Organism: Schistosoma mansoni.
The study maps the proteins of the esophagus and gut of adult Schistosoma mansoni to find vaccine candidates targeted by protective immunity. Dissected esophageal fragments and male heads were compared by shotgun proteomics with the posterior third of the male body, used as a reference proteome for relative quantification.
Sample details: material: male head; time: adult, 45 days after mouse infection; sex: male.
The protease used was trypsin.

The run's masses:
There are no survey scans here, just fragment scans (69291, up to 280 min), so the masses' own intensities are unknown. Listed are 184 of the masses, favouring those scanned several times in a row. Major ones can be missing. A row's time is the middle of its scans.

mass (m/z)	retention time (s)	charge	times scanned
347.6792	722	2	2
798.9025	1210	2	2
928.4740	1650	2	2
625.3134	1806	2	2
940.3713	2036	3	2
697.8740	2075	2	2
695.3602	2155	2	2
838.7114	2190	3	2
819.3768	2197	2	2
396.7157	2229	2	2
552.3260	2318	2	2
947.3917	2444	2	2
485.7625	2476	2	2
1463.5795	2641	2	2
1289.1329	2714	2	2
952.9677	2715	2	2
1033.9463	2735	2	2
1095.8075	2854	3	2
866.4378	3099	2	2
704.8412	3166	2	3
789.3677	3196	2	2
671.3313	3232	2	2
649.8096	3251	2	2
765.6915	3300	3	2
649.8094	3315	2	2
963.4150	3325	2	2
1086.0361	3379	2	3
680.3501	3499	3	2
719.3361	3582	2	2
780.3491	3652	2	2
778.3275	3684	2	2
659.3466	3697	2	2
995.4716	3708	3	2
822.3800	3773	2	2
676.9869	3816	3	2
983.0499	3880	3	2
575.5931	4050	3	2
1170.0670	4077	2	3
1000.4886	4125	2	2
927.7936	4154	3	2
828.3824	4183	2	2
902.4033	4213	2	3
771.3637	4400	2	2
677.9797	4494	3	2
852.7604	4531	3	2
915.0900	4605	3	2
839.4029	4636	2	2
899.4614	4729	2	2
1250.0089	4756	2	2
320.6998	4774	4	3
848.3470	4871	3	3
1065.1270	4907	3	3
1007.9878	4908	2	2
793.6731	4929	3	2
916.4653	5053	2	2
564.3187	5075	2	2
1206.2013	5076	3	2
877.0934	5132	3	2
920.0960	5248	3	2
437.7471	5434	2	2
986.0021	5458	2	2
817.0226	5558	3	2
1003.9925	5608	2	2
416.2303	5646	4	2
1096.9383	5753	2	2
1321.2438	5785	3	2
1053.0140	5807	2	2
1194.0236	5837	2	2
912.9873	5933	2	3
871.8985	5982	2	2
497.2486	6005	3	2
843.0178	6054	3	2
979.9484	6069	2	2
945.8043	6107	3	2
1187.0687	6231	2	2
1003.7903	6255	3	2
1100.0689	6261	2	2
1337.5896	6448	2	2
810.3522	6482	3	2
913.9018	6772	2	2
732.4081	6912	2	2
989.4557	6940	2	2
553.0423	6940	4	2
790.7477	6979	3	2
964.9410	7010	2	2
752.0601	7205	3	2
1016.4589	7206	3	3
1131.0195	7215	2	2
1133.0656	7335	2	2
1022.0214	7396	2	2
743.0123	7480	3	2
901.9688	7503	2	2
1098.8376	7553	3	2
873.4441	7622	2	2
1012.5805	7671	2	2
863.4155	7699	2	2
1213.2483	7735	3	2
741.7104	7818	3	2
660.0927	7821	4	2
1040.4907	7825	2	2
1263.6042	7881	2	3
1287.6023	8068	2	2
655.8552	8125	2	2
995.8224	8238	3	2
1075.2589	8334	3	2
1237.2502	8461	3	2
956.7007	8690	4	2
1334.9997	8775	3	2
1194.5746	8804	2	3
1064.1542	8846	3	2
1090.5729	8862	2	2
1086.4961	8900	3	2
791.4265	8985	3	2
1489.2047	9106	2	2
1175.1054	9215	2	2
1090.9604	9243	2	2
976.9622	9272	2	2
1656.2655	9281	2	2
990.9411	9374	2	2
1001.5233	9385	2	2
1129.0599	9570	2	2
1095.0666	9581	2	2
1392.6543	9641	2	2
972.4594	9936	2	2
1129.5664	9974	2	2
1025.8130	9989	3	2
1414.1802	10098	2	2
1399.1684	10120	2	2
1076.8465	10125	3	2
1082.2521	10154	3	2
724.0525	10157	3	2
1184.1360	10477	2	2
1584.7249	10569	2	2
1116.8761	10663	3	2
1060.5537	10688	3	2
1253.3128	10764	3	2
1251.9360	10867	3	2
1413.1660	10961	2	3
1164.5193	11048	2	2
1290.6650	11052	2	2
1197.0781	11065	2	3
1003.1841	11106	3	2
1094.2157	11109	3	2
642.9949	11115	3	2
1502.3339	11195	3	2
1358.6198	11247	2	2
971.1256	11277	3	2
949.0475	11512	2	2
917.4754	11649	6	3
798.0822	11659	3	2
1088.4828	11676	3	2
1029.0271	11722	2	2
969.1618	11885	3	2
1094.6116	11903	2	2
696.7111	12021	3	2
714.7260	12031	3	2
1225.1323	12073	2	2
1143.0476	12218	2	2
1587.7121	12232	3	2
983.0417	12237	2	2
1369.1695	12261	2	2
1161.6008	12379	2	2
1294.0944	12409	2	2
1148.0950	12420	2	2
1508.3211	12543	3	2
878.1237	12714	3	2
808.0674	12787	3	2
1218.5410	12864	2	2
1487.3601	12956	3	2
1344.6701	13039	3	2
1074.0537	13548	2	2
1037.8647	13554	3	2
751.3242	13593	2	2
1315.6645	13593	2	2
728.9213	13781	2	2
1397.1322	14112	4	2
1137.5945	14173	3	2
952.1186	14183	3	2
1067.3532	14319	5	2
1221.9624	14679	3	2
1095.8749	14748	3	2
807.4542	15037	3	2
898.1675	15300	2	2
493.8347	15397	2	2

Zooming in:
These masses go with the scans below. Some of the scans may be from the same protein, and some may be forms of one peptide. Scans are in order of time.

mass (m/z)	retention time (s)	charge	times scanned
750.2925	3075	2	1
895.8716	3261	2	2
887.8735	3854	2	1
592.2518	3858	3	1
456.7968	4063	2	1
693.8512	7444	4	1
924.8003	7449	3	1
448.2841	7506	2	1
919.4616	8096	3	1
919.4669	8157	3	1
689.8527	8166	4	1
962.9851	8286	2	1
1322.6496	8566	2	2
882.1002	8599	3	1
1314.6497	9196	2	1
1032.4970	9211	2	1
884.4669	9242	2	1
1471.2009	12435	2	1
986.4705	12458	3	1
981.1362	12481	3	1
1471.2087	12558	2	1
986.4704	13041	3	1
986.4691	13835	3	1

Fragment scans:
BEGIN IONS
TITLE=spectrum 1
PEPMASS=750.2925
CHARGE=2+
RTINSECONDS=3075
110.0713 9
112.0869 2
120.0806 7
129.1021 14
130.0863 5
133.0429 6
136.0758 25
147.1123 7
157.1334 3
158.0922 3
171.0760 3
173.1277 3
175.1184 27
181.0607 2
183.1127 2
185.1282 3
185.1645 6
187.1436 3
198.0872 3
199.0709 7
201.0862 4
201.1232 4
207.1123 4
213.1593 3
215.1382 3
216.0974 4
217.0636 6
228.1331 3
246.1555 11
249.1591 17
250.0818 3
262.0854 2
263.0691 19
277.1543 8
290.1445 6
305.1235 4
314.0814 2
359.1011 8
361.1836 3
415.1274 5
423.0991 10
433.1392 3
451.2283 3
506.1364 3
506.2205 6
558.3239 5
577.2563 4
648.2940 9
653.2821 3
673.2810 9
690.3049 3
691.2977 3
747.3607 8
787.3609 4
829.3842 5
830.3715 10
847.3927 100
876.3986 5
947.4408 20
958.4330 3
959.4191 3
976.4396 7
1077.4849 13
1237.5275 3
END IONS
Ions assigned:
175.1184  y1
290.1445  y2
506.2205  y4
653.2821  y5
847.3927  y7
976.4396  y8
1077.4849  y9
1237.5275  y10
263.0691  b2
423.0991  b3
158.0922  y1-NH3
829.3842  y7-H2O
830.3715  y7-NH3
958.4330  y8-H2O
959.4191  y8-NH3
199.0709  b2-CH4SO
359.1011  b3-CH4SO
506.1364  b4-H2O
262.0854  internal C[Carbamidomethyl]T
673.2810  internal PPFSED
112.0869  immonium R-NH3
120.0806  immonium F
133.0429  immonium C(cam)
Candidate sequences: {"M[Oxidation]DC[Carbamidomethyl]TEPPFSEDR": "99%"}

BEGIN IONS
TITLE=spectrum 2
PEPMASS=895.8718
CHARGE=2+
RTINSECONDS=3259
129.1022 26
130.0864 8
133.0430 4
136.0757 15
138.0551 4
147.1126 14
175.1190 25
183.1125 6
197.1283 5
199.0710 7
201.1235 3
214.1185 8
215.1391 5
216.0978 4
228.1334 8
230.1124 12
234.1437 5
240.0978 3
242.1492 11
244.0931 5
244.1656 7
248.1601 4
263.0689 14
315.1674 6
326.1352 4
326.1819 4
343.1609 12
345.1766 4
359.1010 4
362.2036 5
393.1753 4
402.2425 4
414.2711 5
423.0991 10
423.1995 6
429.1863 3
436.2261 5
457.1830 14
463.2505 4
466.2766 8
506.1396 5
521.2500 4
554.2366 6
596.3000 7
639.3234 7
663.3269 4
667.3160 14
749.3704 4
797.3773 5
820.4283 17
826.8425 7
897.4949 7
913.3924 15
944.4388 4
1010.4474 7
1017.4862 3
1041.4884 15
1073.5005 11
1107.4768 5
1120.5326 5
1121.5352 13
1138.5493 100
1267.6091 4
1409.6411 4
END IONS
Against scan 1, this peptide measures about 291.16 Da heavier. The peaks in common include scan 1's b2 and b3. Shifted by that mass: that scan's y1 to 466.2766 (y3 here), y4 to 797.3773 (y6 here), y5 to 944.4388 (y7 here), y7 to 1138.5493 (y9 here).
Ions assigned:
147.1126  y1
466.2766  y3
797.3773  y6
944.4388  y7
1041.4884  y8
521.2500  y8(2+)
1138.5493  y9
263.0689  b2
423.0991  b3
129.1022  y1-H2O
130.0864  y1-NH3
1120.5326  y9-H2O
1121.5352  y9-NH3
199.0710  b2-CH4SO
359.1010  b3-CH4SO
506.1396  b4-H2O
133.0430  immonium C(cam)
136.0757  immonium Y
Candidate sequences: {"M[Oxidation]DC[Carbamidomethyl]TEPPFSEDRYK": "99%"}

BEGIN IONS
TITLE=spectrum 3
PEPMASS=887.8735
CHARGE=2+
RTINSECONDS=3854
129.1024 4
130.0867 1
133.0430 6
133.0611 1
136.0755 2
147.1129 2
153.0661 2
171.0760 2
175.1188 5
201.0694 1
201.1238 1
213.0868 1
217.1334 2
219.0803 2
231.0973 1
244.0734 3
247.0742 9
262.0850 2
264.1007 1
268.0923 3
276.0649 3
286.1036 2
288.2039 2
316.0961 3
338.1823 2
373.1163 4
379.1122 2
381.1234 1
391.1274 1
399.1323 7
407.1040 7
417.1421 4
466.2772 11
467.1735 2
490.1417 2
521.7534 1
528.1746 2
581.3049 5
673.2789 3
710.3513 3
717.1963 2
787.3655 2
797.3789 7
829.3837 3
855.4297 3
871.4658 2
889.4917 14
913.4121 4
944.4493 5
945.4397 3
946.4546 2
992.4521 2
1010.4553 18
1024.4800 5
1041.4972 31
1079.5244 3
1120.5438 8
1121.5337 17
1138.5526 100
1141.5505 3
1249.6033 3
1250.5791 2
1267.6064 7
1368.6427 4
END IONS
Against scan 2, this peptide measures about 16.00 Da lighter. Shared peaks include scan 2's y1, y3, y6, y7, y8 and y9. Moved by the same mass: that scan's b2 to 247.0742, b3 to 407.1040.
Ions assigned:
147.1129  y1
466.2772  y3
581.3049  y4
710.3513  y5
797.3789  y6
944.4493  y7
1041.4972  y8
1138.5526  y9
1267.6064  y10
1368.6427  y11
247.0742  b2
407.1040  b3
129.1024  y1-H2O
130.0867  y1-NH3
1024.4800  y8-NH3
1120.5438  y9-H2O
1121.5337  y9-NH3
1250.5791  y10-NH3
490.1417  b4-H2O
219.0803  a2
379.1122  a3
213.0868  internal TE-H2O
231.0973  internal TE
244.0734  internal C[Carbamidomethyl]T-H2O
262.0850  internal C[Carbamidomethyl]T
276.0649  internal DC[Carbamidomethyl]
373.1163  internal C[Carbamidomethyl]TE-H2O
391.1274  internal C[Carbamidomethyl]TE
673.2789  internal PPFSED
133.0430  immonium C(cam)
136.0755  immonium Y
Candidate sequences: {"MDC[Carbamidomethyl]TEPPFSEDRYK": "99%"}

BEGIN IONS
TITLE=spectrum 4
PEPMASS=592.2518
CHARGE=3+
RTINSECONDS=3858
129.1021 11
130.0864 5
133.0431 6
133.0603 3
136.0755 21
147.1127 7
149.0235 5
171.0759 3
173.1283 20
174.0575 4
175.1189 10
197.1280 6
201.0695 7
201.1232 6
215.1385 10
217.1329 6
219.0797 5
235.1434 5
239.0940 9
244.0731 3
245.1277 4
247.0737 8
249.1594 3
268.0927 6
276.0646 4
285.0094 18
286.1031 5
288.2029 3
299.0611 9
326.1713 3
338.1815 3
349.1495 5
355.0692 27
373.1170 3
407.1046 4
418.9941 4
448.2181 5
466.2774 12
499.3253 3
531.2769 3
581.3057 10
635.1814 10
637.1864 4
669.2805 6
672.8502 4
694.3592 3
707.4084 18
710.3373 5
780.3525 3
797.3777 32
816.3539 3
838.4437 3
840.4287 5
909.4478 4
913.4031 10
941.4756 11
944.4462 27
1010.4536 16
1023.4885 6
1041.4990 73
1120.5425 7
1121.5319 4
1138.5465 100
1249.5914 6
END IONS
Same neutral mass as scan 3, in a different charge state and at about the same time. Recurring here: that scan's y1, y3, y4, y5, y6, y7, y8 and y9.
Ions assigned:
147.1127  y1
466.2774  y3
581.3057  y4
710.3373  y5
797.3777  y6
944.4462  y7
1041.4990  y8
1138.5465  y9
247.0737  b2
407.1046  b3
129.1021  y1-H2O
130.0864  y1-NH3
780.3525  y6-NH3
1023.4885  y8-H2O
1120.5425  y9-H2O
1121.5319  y9-NH3
1249.5914  y10-H2O
219.0797  a2
217.1329  internal PF-CO
245.1277  internal PF
276.0646  internal DC[Carbamidomethyl]
133.0431  immonium C(cam)
136.0755  immonium Y
Candidate sequences: {"MDC[Carbamidomethyl]TEPPFSEDRYK": "99%"}

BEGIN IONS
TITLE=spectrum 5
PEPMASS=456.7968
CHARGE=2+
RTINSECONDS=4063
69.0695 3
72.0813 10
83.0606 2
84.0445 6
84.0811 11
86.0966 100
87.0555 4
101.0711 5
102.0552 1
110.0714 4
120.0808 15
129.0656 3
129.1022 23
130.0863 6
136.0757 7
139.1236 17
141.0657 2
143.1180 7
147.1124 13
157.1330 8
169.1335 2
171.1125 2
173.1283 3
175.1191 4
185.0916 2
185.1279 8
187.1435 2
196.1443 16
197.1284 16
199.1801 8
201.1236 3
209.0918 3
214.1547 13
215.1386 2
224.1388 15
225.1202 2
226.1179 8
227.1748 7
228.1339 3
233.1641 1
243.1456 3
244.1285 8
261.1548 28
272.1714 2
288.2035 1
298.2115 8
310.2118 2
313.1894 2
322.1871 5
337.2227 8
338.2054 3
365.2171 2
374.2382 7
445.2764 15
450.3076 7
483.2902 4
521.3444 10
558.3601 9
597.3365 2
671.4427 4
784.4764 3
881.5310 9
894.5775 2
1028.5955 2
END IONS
Ions assigned:
147.1124  y1
261.1548  y2
374.2382  y3
445.2764  y4
558.3601  y5
671.4427  y6
129.1022  y1-H2O
130.0863  y1-NH3
243.1456  y2-H2O
244.1285  y2-NH3
224.1388  b2-H2O
225.1202  b2-NH3
337.2227  b3-H2O
338.2054  b3-NH3
450.3076  b4-H2O
521.3444  b5-H2O
101.0711  a1
214.1547  a2
157.1330  internal IA-CO
185.1279  internal IA
199.1801  internal LI-CO
227.1748  internal LI
228.1339  internal IN
298.2115  internal IIA
84.0445  immonium Q-NH3
84.0811  immonium K-NH3
86.0966  immonium L/I
87.0555  immonium N
Candidate sequences: {"QLIIAINK": "99%"}

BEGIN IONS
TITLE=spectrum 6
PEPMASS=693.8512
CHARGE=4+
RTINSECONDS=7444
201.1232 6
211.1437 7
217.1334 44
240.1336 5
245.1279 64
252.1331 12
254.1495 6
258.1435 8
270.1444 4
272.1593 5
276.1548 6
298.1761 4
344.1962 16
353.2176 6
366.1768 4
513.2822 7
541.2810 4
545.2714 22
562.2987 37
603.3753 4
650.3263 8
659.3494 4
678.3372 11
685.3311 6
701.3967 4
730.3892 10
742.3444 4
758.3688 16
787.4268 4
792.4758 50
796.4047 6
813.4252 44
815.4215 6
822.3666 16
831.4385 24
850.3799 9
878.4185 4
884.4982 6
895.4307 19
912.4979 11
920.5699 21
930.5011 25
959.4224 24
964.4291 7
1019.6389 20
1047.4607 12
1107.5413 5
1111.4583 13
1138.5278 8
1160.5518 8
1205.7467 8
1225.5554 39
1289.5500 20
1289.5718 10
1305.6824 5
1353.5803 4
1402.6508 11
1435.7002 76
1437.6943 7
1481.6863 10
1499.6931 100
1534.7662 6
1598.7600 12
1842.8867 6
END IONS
Ions assigned:
276.1548  y2
650.3263  y5
822.3666  y7
959.4224  y8
1289.5500  y11
1402.6508  y12
1499.6931  y13
1598.7600  y14
1842.8867  y16
562.2987  b5
659.3494  b6
730.3892  b7
831.4385  b8
930.5011  b9
258.1435  y2-H2O
758.3688  y7-CH4SO
895.4307  y8-CH4SO
1138.5278  y10-CH4SO
1225.5554  y11-CH4SO
1435.7002  y13-CH4SO
1481.6863  y13-H2O
1534.7662  y14-CH4SO
211.1437  b2-NH3
545.2714  b5-NH3
813.4252  b8-H2O
912.4979  b9-H2O
201.1232  internal TV
217.1334  internal PF-CO
245.1279  internal PF
252.1331  internal PAT-H2O
254.1495  internal ATV-H2O
270.1444  internal PAT
272.1593  internal ATV
298.1761  internal TVP
344.1962  internal VPF
678.3372  internal PISGWH
Candidate sequences: {"KVGYNPATVPFVPISGWHGDNM[Oxidation]IEK": "99%"}

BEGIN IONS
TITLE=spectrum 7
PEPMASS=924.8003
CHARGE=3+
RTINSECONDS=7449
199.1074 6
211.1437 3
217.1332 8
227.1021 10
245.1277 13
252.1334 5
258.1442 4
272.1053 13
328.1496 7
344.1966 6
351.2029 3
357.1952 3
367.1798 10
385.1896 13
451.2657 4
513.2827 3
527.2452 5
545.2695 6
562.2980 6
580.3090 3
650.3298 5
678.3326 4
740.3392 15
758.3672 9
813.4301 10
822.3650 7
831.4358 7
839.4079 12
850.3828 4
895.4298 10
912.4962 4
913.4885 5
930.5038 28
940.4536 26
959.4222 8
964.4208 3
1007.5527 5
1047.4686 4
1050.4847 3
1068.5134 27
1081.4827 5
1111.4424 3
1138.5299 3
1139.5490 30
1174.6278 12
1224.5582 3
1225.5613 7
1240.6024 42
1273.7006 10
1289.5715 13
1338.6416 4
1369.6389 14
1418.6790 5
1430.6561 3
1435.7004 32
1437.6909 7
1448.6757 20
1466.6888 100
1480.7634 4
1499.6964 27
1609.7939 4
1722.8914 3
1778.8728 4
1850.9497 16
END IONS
The same neutral mass as scan 6, in a different charge state and at about the same time. Recurring here: scan 6's b5, b8, b9, y7, y8, y11 and y13.
Ions assigned:
822.3650  y7
959.4222  y8
1289.5715  y11
1499.6964  y13
562.2980  b5
831.4358  b8
930.5038  b9
1174.6278  b11
1273.7006  b12
258.1442  y2-H2O
758.3672  y7-CH4SO
895.4298  y8-CH4SO
1138.5299  y10-CH4SO
1225.5613  y11-CH4SO
1338.6416  y12-CH4SO
1435.7004  y13-CH4SO
211.1437  b2-NH3
545.2695  b5-NH3
813.4301  b8-H2O
912.4962  b9-H2O
913.4885  b9-NH3
1240.6024  b23-NH3(2+)
344.1966  internal VPF
678.3326  internal PISGWH
Candidate sequences: {"KVGYNPATVPFVPISGWHGDNM[Oxidation]IEK": "90%"}

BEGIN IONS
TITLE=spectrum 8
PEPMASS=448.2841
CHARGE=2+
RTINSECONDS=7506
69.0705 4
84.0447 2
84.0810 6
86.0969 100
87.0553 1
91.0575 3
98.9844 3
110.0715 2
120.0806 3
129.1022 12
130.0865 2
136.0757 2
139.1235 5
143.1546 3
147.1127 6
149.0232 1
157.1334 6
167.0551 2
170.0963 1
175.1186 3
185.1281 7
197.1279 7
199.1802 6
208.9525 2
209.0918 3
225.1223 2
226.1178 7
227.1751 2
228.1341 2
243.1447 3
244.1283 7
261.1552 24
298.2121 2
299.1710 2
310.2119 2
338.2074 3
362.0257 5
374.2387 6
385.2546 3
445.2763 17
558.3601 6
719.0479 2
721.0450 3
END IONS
Compared with scan 5, the neutral mass is about 17.03 Da lighter. The peaks in common include scan 5's y1, y2, y3, y4 and y5.
Ions assigned:
147.1127  y1
261.1552  y2
374.2387  y3
445.2763  y4
558.3601  y5
225.1223  b2
338.2074  b3
129.1022  y1-H2O
130.0865  y1-NH3
243.1447  y2-H2O
244.1283  y2-NH3
84.0447  a1
197.1279  a2
310.2119  a3
157.1334  internal IA-CO
185.1281  internal IA
199.1802  internal LI-CO
227.1751  internal LI
228.1341  internal IN
298.2121  internal IIA
299.1710  internal AIN
84.0810  immonium K-NH3
86.0969  immonium L/I
87.0553  immonium N
Candidate sequences: {"[Gln->pyro-Glu]-QLIIAINK": "99%"}

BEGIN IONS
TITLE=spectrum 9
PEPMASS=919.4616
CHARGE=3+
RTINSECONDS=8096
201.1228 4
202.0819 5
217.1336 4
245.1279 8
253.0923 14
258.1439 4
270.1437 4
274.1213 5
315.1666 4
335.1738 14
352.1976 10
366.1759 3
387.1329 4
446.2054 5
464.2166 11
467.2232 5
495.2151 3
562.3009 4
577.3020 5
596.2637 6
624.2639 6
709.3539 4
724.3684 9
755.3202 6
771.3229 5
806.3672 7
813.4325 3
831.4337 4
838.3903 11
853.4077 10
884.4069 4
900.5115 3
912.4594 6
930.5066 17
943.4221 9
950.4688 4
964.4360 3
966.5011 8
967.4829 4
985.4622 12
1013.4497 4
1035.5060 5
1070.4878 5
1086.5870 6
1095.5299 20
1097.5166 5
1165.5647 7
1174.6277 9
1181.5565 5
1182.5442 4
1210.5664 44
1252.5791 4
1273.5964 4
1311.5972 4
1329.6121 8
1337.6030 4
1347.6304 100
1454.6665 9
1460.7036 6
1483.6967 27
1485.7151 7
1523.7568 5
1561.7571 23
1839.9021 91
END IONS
Against scan 6, the neutral mass is about 16.01 Da lighter. The peaks in common include that scan's b5, b8 and b9. Moved by the same mass: scan 6's y7 to 806.3672, y8 to 943.4221, y13 to 1483.6967.
Ions assigned:
806.3672  y7
943.4221  y8
1483.6967  y13
562.3009  b5
831.4337  b8
930.5066  b9
1174.6277  b11
258.1439  y2-H2O
366.1759  y6-H2O(2+)
813.4325  b8-H2O
967.4829  b18-NH3(2+)
Candidate sequences: {"KVGYNPATVPFVPISGWHGDNMIEK": "90%"}

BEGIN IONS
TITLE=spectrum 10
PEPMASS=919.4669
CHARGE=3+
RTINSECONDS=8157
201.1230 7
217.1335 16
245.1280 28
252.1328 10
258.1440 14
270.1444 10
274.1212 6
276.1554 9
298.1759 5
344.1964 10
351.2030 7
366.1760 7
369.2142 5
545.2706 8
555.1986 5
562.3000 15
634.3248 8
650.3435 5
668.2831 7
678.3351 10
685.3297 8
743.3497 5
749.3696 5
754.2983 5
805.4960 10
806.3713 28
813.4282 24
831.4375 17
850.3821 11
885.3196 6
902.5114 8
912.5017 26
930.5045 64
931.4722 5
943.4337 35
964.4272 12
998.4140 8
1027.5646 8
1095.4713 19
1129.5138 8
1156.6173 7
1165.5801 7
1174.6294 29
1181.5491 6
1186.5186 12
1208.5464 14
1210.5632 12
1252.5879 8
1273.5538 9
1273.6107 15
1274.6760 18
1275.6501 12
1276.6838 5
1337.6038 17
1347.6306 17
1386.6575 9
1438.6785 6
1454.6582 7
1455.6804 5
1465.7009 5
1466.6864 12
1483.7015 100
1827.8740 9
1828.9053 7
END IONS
Same precursor as scan 9. The peaks in common include that scan's b5, b8, b9, b11, y7, y8 and y13.
Ions assigned:
276.1554  y2
634.3248  y5
806.3713  y7
943.4337  y8
1129.5138  y9
1273.5538  y11
1386.6575  y12
1483.7015  y13
562.3000  b5
831.4375  b8
930.5045  b9
1027.5646  b10
1174.6294  b11
258.1440  y2-H2O
252.1328  y4-NH3(2+)
366.1760  y6-H2O(2+)
1465.7009  y13-H2O
1466.6864  y13-NH3
545.2706  b5-NH3
813.4282  b8-H2O
912.5017  b9-H2O
1156.6173  b11-H2O
902.5114  a9
201.1230  internal TV
217.1335  internal PF-CO
245.1280  internal PF
270.1444  internal PAT
298.1759  internal TVP
344.1964  internal VPF
369.2142  internal PATV
678.3351  internal PISGWH
Candidate sequences: {"KVGYNPATVPFVPISGWHGDNMIEK": "99%"}

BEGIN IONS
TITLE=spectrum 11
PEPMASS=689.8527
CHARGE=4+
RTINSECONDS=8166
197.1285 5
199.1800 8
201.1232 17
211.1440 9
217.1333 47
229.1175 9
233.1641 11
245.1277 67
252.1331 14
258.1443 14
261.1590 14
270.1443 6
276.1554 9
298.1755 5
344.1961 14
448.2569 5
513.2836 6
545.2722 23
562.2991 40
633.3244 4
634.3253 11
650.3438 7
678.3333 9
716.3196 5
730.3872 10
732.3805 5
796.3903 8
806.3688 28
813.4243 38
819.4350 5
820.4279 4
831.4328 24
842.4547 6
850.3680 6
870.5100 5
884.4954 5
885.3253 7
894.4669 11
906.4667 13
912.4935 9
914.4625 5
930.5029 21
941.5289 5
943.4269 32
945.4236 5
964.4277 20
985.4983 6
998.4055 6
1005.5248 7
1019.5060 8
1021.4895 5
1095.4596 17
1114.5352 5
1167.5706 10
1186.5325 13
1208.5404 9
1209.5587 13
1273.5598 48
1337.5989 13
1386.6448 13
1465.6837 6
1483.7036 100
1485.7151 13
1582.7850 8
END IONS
The same neutral mass as scan 10, in a different charge state and at about the same time. Recurring here: that scan's b9, y2, y5, y7, y8, y11, y12 and y13.
Ions assigned:
276.1554  y2
634.3253  y5
806.3688  y7
943.4269  y8
1186.5325  y10
1273.5598  y11
1386.6448  y12
1483.7036  y13
1582.7850  y14
732.3805  y20(3+)
448.2569  b4
562.2991  b5
730.3872  b7
831.4328  b8
930.5029  b9
258.1443  y2-H2O
252.1331  y4-NH3(2+)
1465.6837  y13-H2O
211.1440  b2-NH3
545.2722  b5-NH3
813.4243  b8-H2O
912.4935  b9-H2O
197.1285  internal VP
201.1232  internal TV
217.1333  internal PF-CO
245.1277  internal PF
270.1443  internal PAT
298.1755  internal TVP
344.1961  internal VPF
678.3333  internal PISGWH
Candidate sequences: {"KVGYNPATVPFVPISGWHGDNMIEK": "99%"}

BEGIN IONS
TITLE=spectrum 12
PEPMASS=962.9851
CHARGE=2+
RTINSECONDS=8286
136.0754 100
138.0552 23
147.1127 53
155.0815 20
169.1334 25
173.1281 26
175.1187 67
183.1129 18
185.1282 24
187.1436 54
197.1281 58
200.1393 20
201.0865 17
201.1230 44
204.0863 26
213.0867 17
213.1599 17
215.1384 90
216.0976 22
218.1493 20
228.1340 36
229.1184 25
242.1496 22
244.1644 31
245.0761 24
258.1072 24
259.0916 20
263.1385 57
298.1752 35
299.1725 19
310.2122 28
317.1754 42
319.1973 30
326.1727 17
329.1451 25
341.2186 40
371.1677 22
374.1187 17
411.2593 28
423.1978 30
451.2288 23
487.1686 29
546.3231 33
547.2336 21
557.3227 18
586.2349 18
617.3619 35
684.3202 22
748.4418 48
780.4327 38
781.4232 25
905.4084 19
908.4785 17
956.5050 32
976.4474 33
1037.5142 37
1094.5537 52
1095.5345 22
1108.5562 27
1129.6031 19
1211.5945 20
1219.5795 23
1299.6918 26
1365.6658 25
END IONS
Ions assigned:
147.1127  y1
218.1493  y2
319.1973  y3
546.3231  y5
617.3619  y6
780.4327  y7
908.4785  y8
1037.5142  y9
1108.5562  y10
1365.6658  y12
215.1384  b2
200.1393  y2-H2O
201.1230  y2-NH3
1219.5795  y11-NH3
197.1281  b2-H2O
310.2122  b3-H2O
411.2593  b4-H2O
187.1436  a2
299.1725  internal ANL
329.1451  internal EQA
136.0754  immonium Y
Candidate sequences: {"LTITMEQAEQYANLTAK": "99%"}

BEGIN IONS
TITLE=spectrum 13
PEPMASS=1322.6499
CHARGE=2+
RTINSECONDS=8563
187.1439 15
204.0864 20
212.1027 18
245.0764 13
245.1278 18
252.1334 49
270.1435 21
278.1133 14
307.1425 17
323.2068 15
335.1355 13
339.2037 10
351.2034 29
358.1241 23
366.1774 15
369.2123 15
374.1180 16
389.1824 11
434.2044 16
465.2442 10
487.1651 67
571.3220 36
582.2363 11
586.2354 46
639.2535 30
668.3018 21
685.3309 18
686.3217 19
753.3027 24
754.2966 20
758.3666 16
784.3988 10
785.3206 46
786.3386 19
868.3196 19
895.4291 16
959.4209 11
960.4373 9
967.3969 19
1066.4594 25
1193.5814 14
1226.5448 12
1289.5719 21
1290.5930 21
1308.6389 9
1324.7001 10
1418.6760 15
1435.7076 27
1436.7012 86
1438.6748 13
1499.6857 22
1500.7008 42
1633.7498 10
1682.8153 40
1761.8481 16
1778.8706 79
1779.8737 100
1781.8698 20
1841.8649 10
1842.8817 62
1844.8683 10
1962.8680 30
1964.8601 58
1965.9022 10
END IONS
Against scan 6, this peptide measures about 128.09 Da lighter. Recurring here: scan 6's y8, y11, y13 and y16. Shifted by that mass: that scan's b5 to 434.2044 (b4 here).
Ions assigned:
959.4209  y8
1289.5719  y11
1499.6857  y13
1842.8817  y16
434.2044  b4
758.3666  y7-CH4SO
895.4291  y8-CH4SO
685.3309  b7-H2O
686.3217  b7-NH3
784.3988  b8-H2O
Candidate sequences: {"VGYNPATVPFVPISGWHGDNM[Oxidation]IEK": "60%", "anything else": "40%"}

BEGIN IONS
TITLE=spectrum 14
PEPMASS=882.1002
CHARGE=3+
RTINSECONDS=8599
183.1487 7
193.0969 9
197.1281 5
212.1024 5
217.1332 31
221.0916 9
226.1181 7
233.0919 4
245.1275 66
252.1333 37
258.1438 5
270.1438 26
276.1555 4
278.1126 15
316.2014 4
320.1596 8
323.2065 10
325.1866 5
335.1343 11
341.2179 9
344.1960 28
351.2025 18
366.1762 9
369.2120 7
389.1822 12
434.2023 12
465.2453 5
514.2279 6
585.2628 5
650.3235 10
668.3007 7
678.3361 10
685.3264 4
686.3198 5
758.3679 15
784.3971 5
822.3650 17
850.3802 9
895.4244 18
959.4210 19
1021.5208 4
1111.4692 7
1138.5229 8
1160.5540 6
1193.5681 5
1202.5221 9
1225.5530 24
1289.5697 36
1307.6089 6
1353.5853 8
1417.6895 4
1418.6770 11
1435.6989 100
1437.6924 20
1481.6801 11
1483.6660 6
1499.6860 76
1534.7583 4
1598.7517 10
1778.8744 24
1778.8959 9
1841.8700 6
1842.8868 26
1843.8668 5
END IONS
Compared with scan 6, the neutral mass is about 128.10 Da lighter. Recurring here: scan 6's y2, y5, y7, y8, y11, y13, y14 and y16. Shifted by that mass: scan 6's b5 to 434.2023 (b4 here).
Ions assigned:
276.1555  y2
650.3235  y5
822.3650  y7
959.4210  y8
1202.5221  y10
1289.5697  y11
1499.6860  y13
1598.7517  y14
1842.8868  y16
320.1596  b3
434.2023  b4
258.1438  y2-H2O
758.3679  y7-CH4SO
895.4244  y8-CH4SO
1138.5229  y10-CH4SO
1225.5530  y11-CH4SO
1435.6989  y13-CH4SO
1481.6801  y13-H2O
1534.7583  y14-CH4SO
1778.8744  y16-CH4SO
514.2279  b5-NH3
585.2628  b6-NH3
685.3264  b7-H2O
686.3198  b7-NH3
784.3971  b8-H2O
252.1333  internal PAT-H2O
270.1438  internal PAT
335.1343  internal GYN
344.1960  internal VPF
369.2120  internal PATV
678.3361  internal PISGWH
Candidate sequences: {"VGYNPATVPFVPISGWHGDNM[Oxidation]IEK": "90%"}

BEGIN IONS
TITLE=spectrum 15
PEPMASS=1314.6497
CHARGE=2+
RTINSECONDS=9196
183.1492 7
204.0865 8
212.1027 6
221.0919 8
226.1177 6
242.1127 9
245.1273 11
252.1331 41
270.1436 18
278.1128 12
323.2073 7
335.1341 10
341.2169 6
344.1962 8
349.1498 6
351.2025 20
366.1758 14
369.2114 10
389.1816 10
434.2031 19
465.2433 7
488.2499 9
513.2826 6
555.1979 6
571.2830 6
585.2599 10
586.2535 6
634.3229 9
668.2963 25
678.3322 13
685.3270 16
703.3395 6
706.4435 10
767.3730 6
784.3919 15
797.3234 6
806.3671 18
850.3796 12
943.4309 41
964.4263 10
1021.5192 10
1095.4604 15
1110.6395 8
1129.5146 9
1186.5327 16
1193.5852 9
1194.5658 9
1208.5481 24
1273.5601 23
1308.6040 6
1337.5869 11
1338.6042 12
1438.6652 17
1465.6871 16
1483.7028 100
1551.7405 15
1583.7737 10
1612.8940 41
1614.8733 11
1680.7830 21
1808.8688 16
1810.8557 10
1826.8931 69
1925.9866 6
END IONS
Relative to scan 14, this peptide measures about 15.99 Da lighter. The peaks in common include scan 14's b4. Moved by the same mass: that scan's y5 to 634.3229, y7 to 806.3671, y8 to 943.4309, y10 to 1186.5327, y11 to 1273.5601.
Ions assigned:
634.3229  y5
806.3671  y7
943.4309  y8
1129.5146  y9
1186.5327  y10
1273.5601  y11
1483.7028  y13
1826.8931  y16
434.2031  b4
703.3395  b7
1465.6871  y13-H2O
1808.8688  y16-H2O
685.3270  b7-H2O
784.3919  b8-H2O
212.1027  internal NP
221.0919  internal GY
245.1273  internal PF
252.1331  internal PAT-H2O
270.1436  internal PAT
278.1128  internal YN
335.1341  internal GYN
344.1962  internal VPF
369.2114  internal PATV
678.3322  internal PISGWH
Candidate sequences: {"VGYNPATVPFVPISGWHGDNMIEK": "90%"}

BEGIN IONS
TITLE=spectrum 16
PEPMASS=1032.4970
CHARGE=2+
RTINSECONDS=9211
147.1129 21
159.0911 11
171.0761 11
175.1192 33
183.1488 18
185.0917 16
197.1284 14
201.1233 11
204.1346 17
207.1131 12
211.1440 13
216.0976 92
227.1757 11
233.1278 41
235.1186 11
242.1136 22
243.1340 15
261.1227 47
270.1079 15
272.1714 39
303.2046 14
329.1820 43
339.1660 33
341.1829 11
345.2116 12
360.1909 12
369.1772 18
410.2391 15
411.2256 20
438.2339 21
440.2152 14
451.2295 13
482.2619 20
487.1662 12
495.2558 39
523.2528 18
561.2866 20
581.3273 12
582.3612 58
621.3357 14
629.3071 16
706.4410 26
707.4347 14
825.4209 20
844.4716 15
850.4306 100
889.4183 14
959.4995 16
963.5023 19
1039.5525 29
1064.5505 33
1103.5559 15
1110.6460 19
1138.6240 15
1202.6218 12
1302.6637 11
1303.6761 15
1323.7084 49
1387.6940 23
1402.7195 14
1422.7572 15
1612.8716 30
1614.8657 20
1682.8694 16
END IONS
Ions assigned:
147.1129  y1
204.1346  y2
303.2046  y3
561.2866  y5
844.4716  y8
959.4995  y9
1302.6637  y12
216.0976  b2
1303.6761  y12+i
Candidate sequences: {"NTGSSTDVTEIDGLIEEVGK": "90%"}
Probably mixed in: SQLIESELVTLPGDVATYK, charge 2, m/z 1032.05; its peaks: b3 329.1820, y3 411.2256, y4 482.2619, y5 581.3273, y8 850.4306

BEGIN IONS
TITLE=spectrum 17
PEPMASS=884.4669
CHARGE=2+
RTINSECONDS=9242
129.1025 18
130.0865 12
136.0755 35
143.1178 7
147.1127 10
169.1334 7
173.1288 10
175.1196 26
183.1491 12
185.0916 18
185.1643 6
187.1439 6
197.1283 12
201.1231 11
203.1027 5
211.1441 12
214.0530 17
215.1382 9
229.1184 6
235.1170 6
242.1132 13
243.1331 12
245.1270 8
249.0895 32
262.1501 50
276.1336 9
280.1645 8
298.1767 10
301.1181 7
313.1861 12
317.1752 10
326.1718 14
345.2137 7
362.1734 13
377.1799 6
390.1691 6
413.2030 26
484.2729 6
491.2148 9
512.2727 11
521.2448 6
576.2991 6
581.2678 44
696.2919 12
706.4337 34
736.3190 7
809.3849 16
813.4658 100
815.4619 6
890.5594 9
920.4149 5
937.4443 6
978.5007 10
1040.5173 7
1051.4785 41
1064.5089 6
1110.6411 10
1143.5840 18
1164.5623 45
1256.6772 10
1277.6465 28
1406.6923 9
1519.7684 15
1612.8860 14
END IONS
Ions assigned:
175.1196  y1
813.4658  y7
1143.5840  y10
1256.6772  y11
185.0916  b2
298.1767  b3
413.2030  b4
512.2727  b5
280.1645  b3-H2O
326.1718  internal PLD
Candidate sequences: {"SPLDVINTDPSPLMIR": "90%"}

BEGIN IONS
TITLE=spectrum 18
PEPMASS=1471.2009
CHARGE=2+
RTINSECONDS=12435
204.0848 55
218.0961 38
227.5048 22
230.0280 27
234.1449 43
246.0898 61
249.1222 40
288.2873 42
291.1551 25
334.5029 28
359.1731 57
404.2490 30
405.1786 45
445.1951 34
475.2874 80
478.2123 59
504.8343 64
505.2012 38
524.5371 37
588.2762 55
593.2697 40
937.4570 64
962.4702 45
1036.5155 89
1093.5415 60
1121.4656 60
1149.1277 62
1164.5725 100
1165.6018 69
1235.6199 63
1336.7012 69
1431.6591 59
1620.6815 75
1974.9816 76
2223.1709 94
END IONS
Ions assigned:
234.1449  y2
404.2490  y4
475.2874  y5
937.4570  y9
1036.5155  y10
1093.5415  y11
1164.5725  y12
1235.6199  y13
246.0898  b2
359.1731  b3
218.0961  a2
Candidate sequences: {"NMITGTSQADC[Carbamidomethyl]AMLIVAAGVGEFEAGISK": "90%"}

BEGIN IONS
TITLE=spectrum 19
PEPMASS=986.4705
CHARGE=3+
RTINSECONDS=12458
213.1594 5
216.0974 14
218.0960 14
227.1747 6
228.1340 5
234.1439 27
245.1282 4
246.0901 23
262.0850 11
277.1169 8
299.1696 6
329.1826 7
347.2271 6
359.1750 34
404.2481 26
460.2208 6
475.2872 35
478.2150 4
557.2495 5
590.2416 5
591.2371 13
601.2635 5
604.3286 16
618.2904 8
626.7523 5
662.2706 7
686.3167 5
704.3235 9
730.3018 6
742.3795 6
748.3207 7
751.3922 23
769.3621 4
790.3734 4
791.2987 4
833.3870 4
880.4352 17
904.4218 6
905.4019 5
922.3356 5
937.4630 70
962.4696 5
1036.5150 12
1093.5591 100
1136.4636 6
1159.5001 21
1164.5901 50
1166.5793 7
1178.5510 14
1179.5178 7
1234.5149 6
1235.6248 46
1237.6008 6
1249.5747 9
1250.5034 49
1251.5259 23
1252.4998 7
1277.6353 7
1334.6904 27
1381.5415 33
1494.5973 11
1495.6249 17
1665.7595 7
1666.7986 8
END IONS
Against scan 18, the neutral mass is about 16.00 Da heavier. Recurring here: that scan's y2, y4, y5, y9, y10, y11, y12 and y13.
Ions assigned:
234.1439  y2
347.2271  y3
404.2481  y4
475.2872  y5
604.3286  y6
751.3922  y7
880.4352  y8
937.4630  y9
1036.5150  y10
1093.5591  y11
1164.5901  y12
1235.6248  y13
1334.6904  y14
1249.5747  y25(2+)
246.0901  b2
359.1750  b3
460.2208  b4
618.2904  b6
833.3870  b8
904.4218  b9
1250.5034  b12
601.2635  b6-NH3
218.0960  a2
213.1594  internal IV
216.0974  internal SQ
227.1747  internal LI
228.1340  internal AGV
277.1169  internal EF
299.1696  internal VAAG
329.1826  internal AGIS
Candidate sequences: {"NMITGTSQADC[Carbamidomethyl]AM[Oxidation]LIVAAGVGEFEAGISK": "99%"}

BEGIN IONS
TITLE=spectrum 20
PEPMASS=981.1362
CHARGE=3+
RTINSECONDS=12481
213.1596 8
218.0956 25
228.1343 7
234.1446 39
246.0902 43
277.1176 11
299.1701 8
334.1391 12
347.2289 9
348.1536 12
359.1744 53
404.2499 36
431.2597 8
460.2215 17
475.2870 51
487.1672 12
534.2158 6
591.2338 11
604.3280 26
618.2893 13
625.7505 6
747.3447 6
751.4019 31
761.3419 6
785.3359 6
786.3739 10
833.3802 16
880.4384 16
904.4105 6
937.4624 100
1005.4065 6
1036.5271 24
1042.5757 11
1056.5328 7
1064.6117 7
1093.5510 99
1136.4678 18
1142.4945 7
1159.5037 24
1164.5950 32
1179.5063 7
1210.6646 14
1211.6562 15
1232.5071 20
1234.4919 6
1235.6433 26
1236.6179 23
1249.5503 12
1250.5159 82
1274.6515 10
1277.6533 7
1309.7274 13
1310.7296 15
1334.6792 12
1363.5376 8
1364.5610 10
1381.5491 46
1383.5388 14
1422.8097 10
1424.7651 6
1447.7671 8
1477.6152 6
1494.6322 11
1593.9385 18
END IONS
The same neutral mass as scan 18, at another charge. Recurring here: that scan's b3, y2, y4, y5, y9, y10, y11 and y12.
Ions assigned:
234.1446  y2
347.2289  y3
404.2499  y4
475.2870  y5
604.3280  y6
751.4019  y7
880.4384  y8
937.4624  y9
1036.5271  y10
1093.5510  y11
1164.5950  y12
1334.6792  y14
1447.7671  y15
246.0902  b2
359.1744  b3
460.2215  b4
618.2893  b6
833.3802  b8
904.4105  b9
1250.5159  b12
1381.5491  b13
1494.6322  b14
1232.5071  b12-H2O
1363.5376  b13-H2O
1477.6152  b14-NH3
218.0956  a2
213.1596  internal IV
228.1343  internal AGV
277.1176  internal EF
299.1701  internal VAAG
334.1391  internal GEF
348.1536  internal FEA
Candidate sequences: {"NMITGTSQADC[Carbamidomethyl]AMLIVAAGVGEFEAGISK": "90%"}

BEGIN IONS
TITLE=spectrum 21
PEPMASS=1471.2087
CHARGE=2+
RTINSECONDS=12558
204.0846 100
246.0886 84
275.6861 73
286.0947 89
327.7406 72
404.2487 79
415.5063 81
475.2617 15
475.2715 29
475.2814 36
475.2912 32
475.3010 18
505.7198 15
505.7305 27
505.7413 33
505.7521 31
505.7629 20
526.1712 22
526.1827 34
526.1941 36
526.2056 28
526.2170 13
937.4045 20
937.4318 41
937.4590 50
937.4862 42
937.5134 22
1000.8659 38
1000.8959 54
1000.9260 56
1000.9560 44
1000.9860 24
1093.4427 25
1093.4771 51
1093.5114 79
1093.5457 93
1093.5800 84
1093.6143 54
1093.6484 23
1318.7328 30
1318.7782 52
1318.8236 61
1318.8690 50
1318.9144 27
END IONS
Same precursor as scan 18, but 2 min later. Shared peaks include scan 18's b2, y4, y5, y9 and y11.
Ions assigned:
404.2487  y4
475.2912  y5
937.4590  y9
1093.5457  y11
246.0886  b2
Candidate sequences: {"NMITGTSQADC[Carbamidomethyl]AMLIVAAGVGEFEAGISK": "60%", "anything else": "40%"}

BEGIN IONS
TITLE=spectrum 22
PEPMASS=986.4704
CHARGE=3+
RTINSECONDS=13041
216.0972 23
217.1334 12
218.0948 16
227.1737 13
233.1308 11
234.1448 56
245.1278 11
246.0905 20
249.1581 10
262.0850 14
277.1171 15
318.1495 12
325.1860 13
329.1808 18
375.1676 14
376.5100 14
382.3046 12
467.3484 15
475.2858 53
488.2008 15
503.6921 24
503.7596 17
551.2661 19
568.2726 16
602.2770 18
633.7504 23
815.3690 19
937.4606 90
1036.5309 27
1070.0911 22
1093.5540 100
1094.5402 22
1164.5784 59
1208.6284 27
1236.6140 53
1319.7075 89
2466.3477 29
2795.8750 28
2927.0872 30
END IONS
The same precursor as scan 19, but 10 min later. A modification may sit on another residue here, which would move the fragments between the two sites. The peaks in common include scan 19's y2, y5, y9, y10, y11 and y12.
Ions assigned:
234.1448  y2
475.2858  y5
937.4606  y9
1036.5309  y10
1093.5540  y11
1164.5784  y12
262.0850  b2
375.1676  b3
329.1808  internal AGIS
Candidate sequences: {"NM[Oxidation]ITGTSQADC[Carbamidomethyl]AMLIVAAGVGEFEAGISK": "80%", "NMITGTSQADC[Carbamidomethyl]AM[Oxidation]LIVAAGVGEFEAGISK": "10%"}

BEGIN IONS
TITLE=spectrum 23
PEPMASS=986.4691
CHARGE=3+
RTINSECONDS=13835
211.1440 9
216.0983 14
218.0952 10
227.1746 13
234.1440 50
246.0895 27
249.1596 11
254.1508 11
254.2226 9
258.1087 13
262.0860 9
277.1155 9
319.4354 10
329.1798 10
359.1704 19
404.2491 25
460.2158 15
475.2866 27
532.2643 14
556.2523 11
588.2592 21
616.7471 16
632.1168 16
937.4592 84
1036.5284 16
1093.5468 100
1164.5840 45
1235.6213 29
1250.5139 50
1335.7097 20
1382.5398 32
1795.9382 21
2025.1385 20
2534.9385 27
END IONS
Same precursor as scan 19, but 23 min later. Shared peaks include that scan's y2, y4, y5, y9, y10, y11, y12 and y13.
Ions assigned:
234.1440  y2
404.2491  y4
475.2866  y5
937.4592  y9
1036.5284  y10
1093.5468  y11
1164.5840  y12
1235.6213  y13
246.0895  b2
359.1704  b3
460.2158  b4
1250.5139  b12
218.0952  a2
216.0983  internal SQ
227.1746  internal LI
258.1087  internal EAG
277.1155  internal EF
329.1798  internal AGIS
Candidate sequences: {"NMITGTSQADC[Carbamidomethyl]AM[Oxidation]LIVAAGVGEFEAGISK": "90%"}

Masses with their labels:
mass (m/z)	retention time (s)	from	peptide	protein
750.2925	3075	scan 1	M[Oxidation]DC[Carbamidomethyl]TEPPFSEDR	Elongation factor 1-alpha (G4VAD2)
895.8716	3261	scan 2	M[Oxidation]DC[Carbamidomethyl]TEPPFSEDRYK	Elongation factor 1-alpha (G4VAD2)
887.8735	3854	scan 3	MDC[Carbamidomethyl]TEPPFSEDRYK	Elongation factor 1-alpha (G4VAD2)
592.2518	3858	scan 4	MDC[Carbamidomethyl]TEPPFSEDRYK	Elongation factor 1-alpha (G4VAD2)
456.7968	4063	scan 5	QLIIAINK	Elongation factor 1-alpha (G4VAD2)
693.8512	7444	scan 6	KVGYNPATVPFVPISGWHGDNM[Oxidation]IEK	Elongation factor 1-alpha (G4VAD2)
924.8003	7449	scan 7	KVGYNPATVPFVPISGWHGDNM[Oxidation]IEK	Elongation factor 1-alpha (G4VAD2)
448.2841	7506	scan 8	[Gln->pyro-Glu]-QLIIAINK	Elongation factor 1-alpha (G4VAD2)
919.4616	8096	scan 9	KVGYNPATVPFVPISGWHGDNMIEK	Elongation factor 1-alpha (G4VAD2)
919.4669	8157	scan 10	KVGYNPATVPFVPISGWHGDNMIEK	Elongation factor 1-alpha (G4VAD2)
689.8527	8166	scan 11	KVGYNPATVPFVPISGWHGDNMIEK	Elongation factor 1-alpha (G4VAD2)
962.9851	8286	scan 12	LTITMEQAEQYANLTAK	Putative vmac (G4VQT3)
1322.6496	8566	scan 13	VGYNPATVPFVPISGWHGDNM[Oxidation]IEK (uncertain)	Elongation factor 1-alpha (G4VAD2), if the peptide is right
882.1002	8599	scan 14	VGYNPATVPFVPISGWHGDNM[Oxidation]IEK	Elongation factor 1-alpha (G4VAD2)
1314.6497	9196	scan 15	VGYNPATVPFVPISGWHGDNMIEK	Elongation factor 1-alpha (G4VAD2)
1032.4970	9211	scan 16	NTGSSTDVTEIDGLIEEVGK	Putative vmac (G4VQT3)
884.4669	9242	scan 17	SPLDVINTDPSPLMIR	Putative vmac (G4VQT3)
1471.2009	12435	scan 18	NMITGTSQADC[Carbamidomethyl]AMLIVAAGVGEFEAGISK	Elongation factor 1-alpha (G4VAD2)
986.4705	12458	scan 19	NMITGTSQADC[Carbamidomethyl]AM[Oxidation]LIVAAGVGEFEAGISK	Elongation factor 1-alpha (G4VAD2)
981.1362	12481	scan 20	NMITGTSQADC[Carbamidomethyl]AMLIVAAGVGEFEAGISK	Elongation factor 1-alpha (G4VAD2)
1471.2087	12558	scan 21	NMITGTSQADC[Carbamidomethyl]AMLIVAAGVGEFEAGISK (uncertain)	Elongation factor 1-alpha (G4VAD2), if the peptide is right
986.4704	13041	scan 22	NM[Oxidation]ITGTSQADC[Carbamidomethyl]AMLIVAAGVGEFEAGISK (site uncertain)	Elongation factor 1-alpha (G4VAD2)
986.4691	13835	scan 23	NMITGTSQADC[Carbamidomethyl]AM[Oxidation]LIVAAGVGEFEAGISK	Elongation factor 1-alpha (G4VAD2)

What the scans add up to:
- Scans 1, 2, 3, 4, 5, 6, 7, 8, 9, 10, 11, 14, 15, 18, 19, 20, 22 and 23: 6 peptides of Elongation factor 1-alpha (G4VAD2). These scans cover residues 101-129, 147-168 and 180-204 of its 465 residues. Scans 13 and 21 may belong here too.
- Scans 12, 16 and 17: 3 peptides of Putative vmac (G4VQT3). These scans cover residues 113-129 and 142-177 of its 199 residues.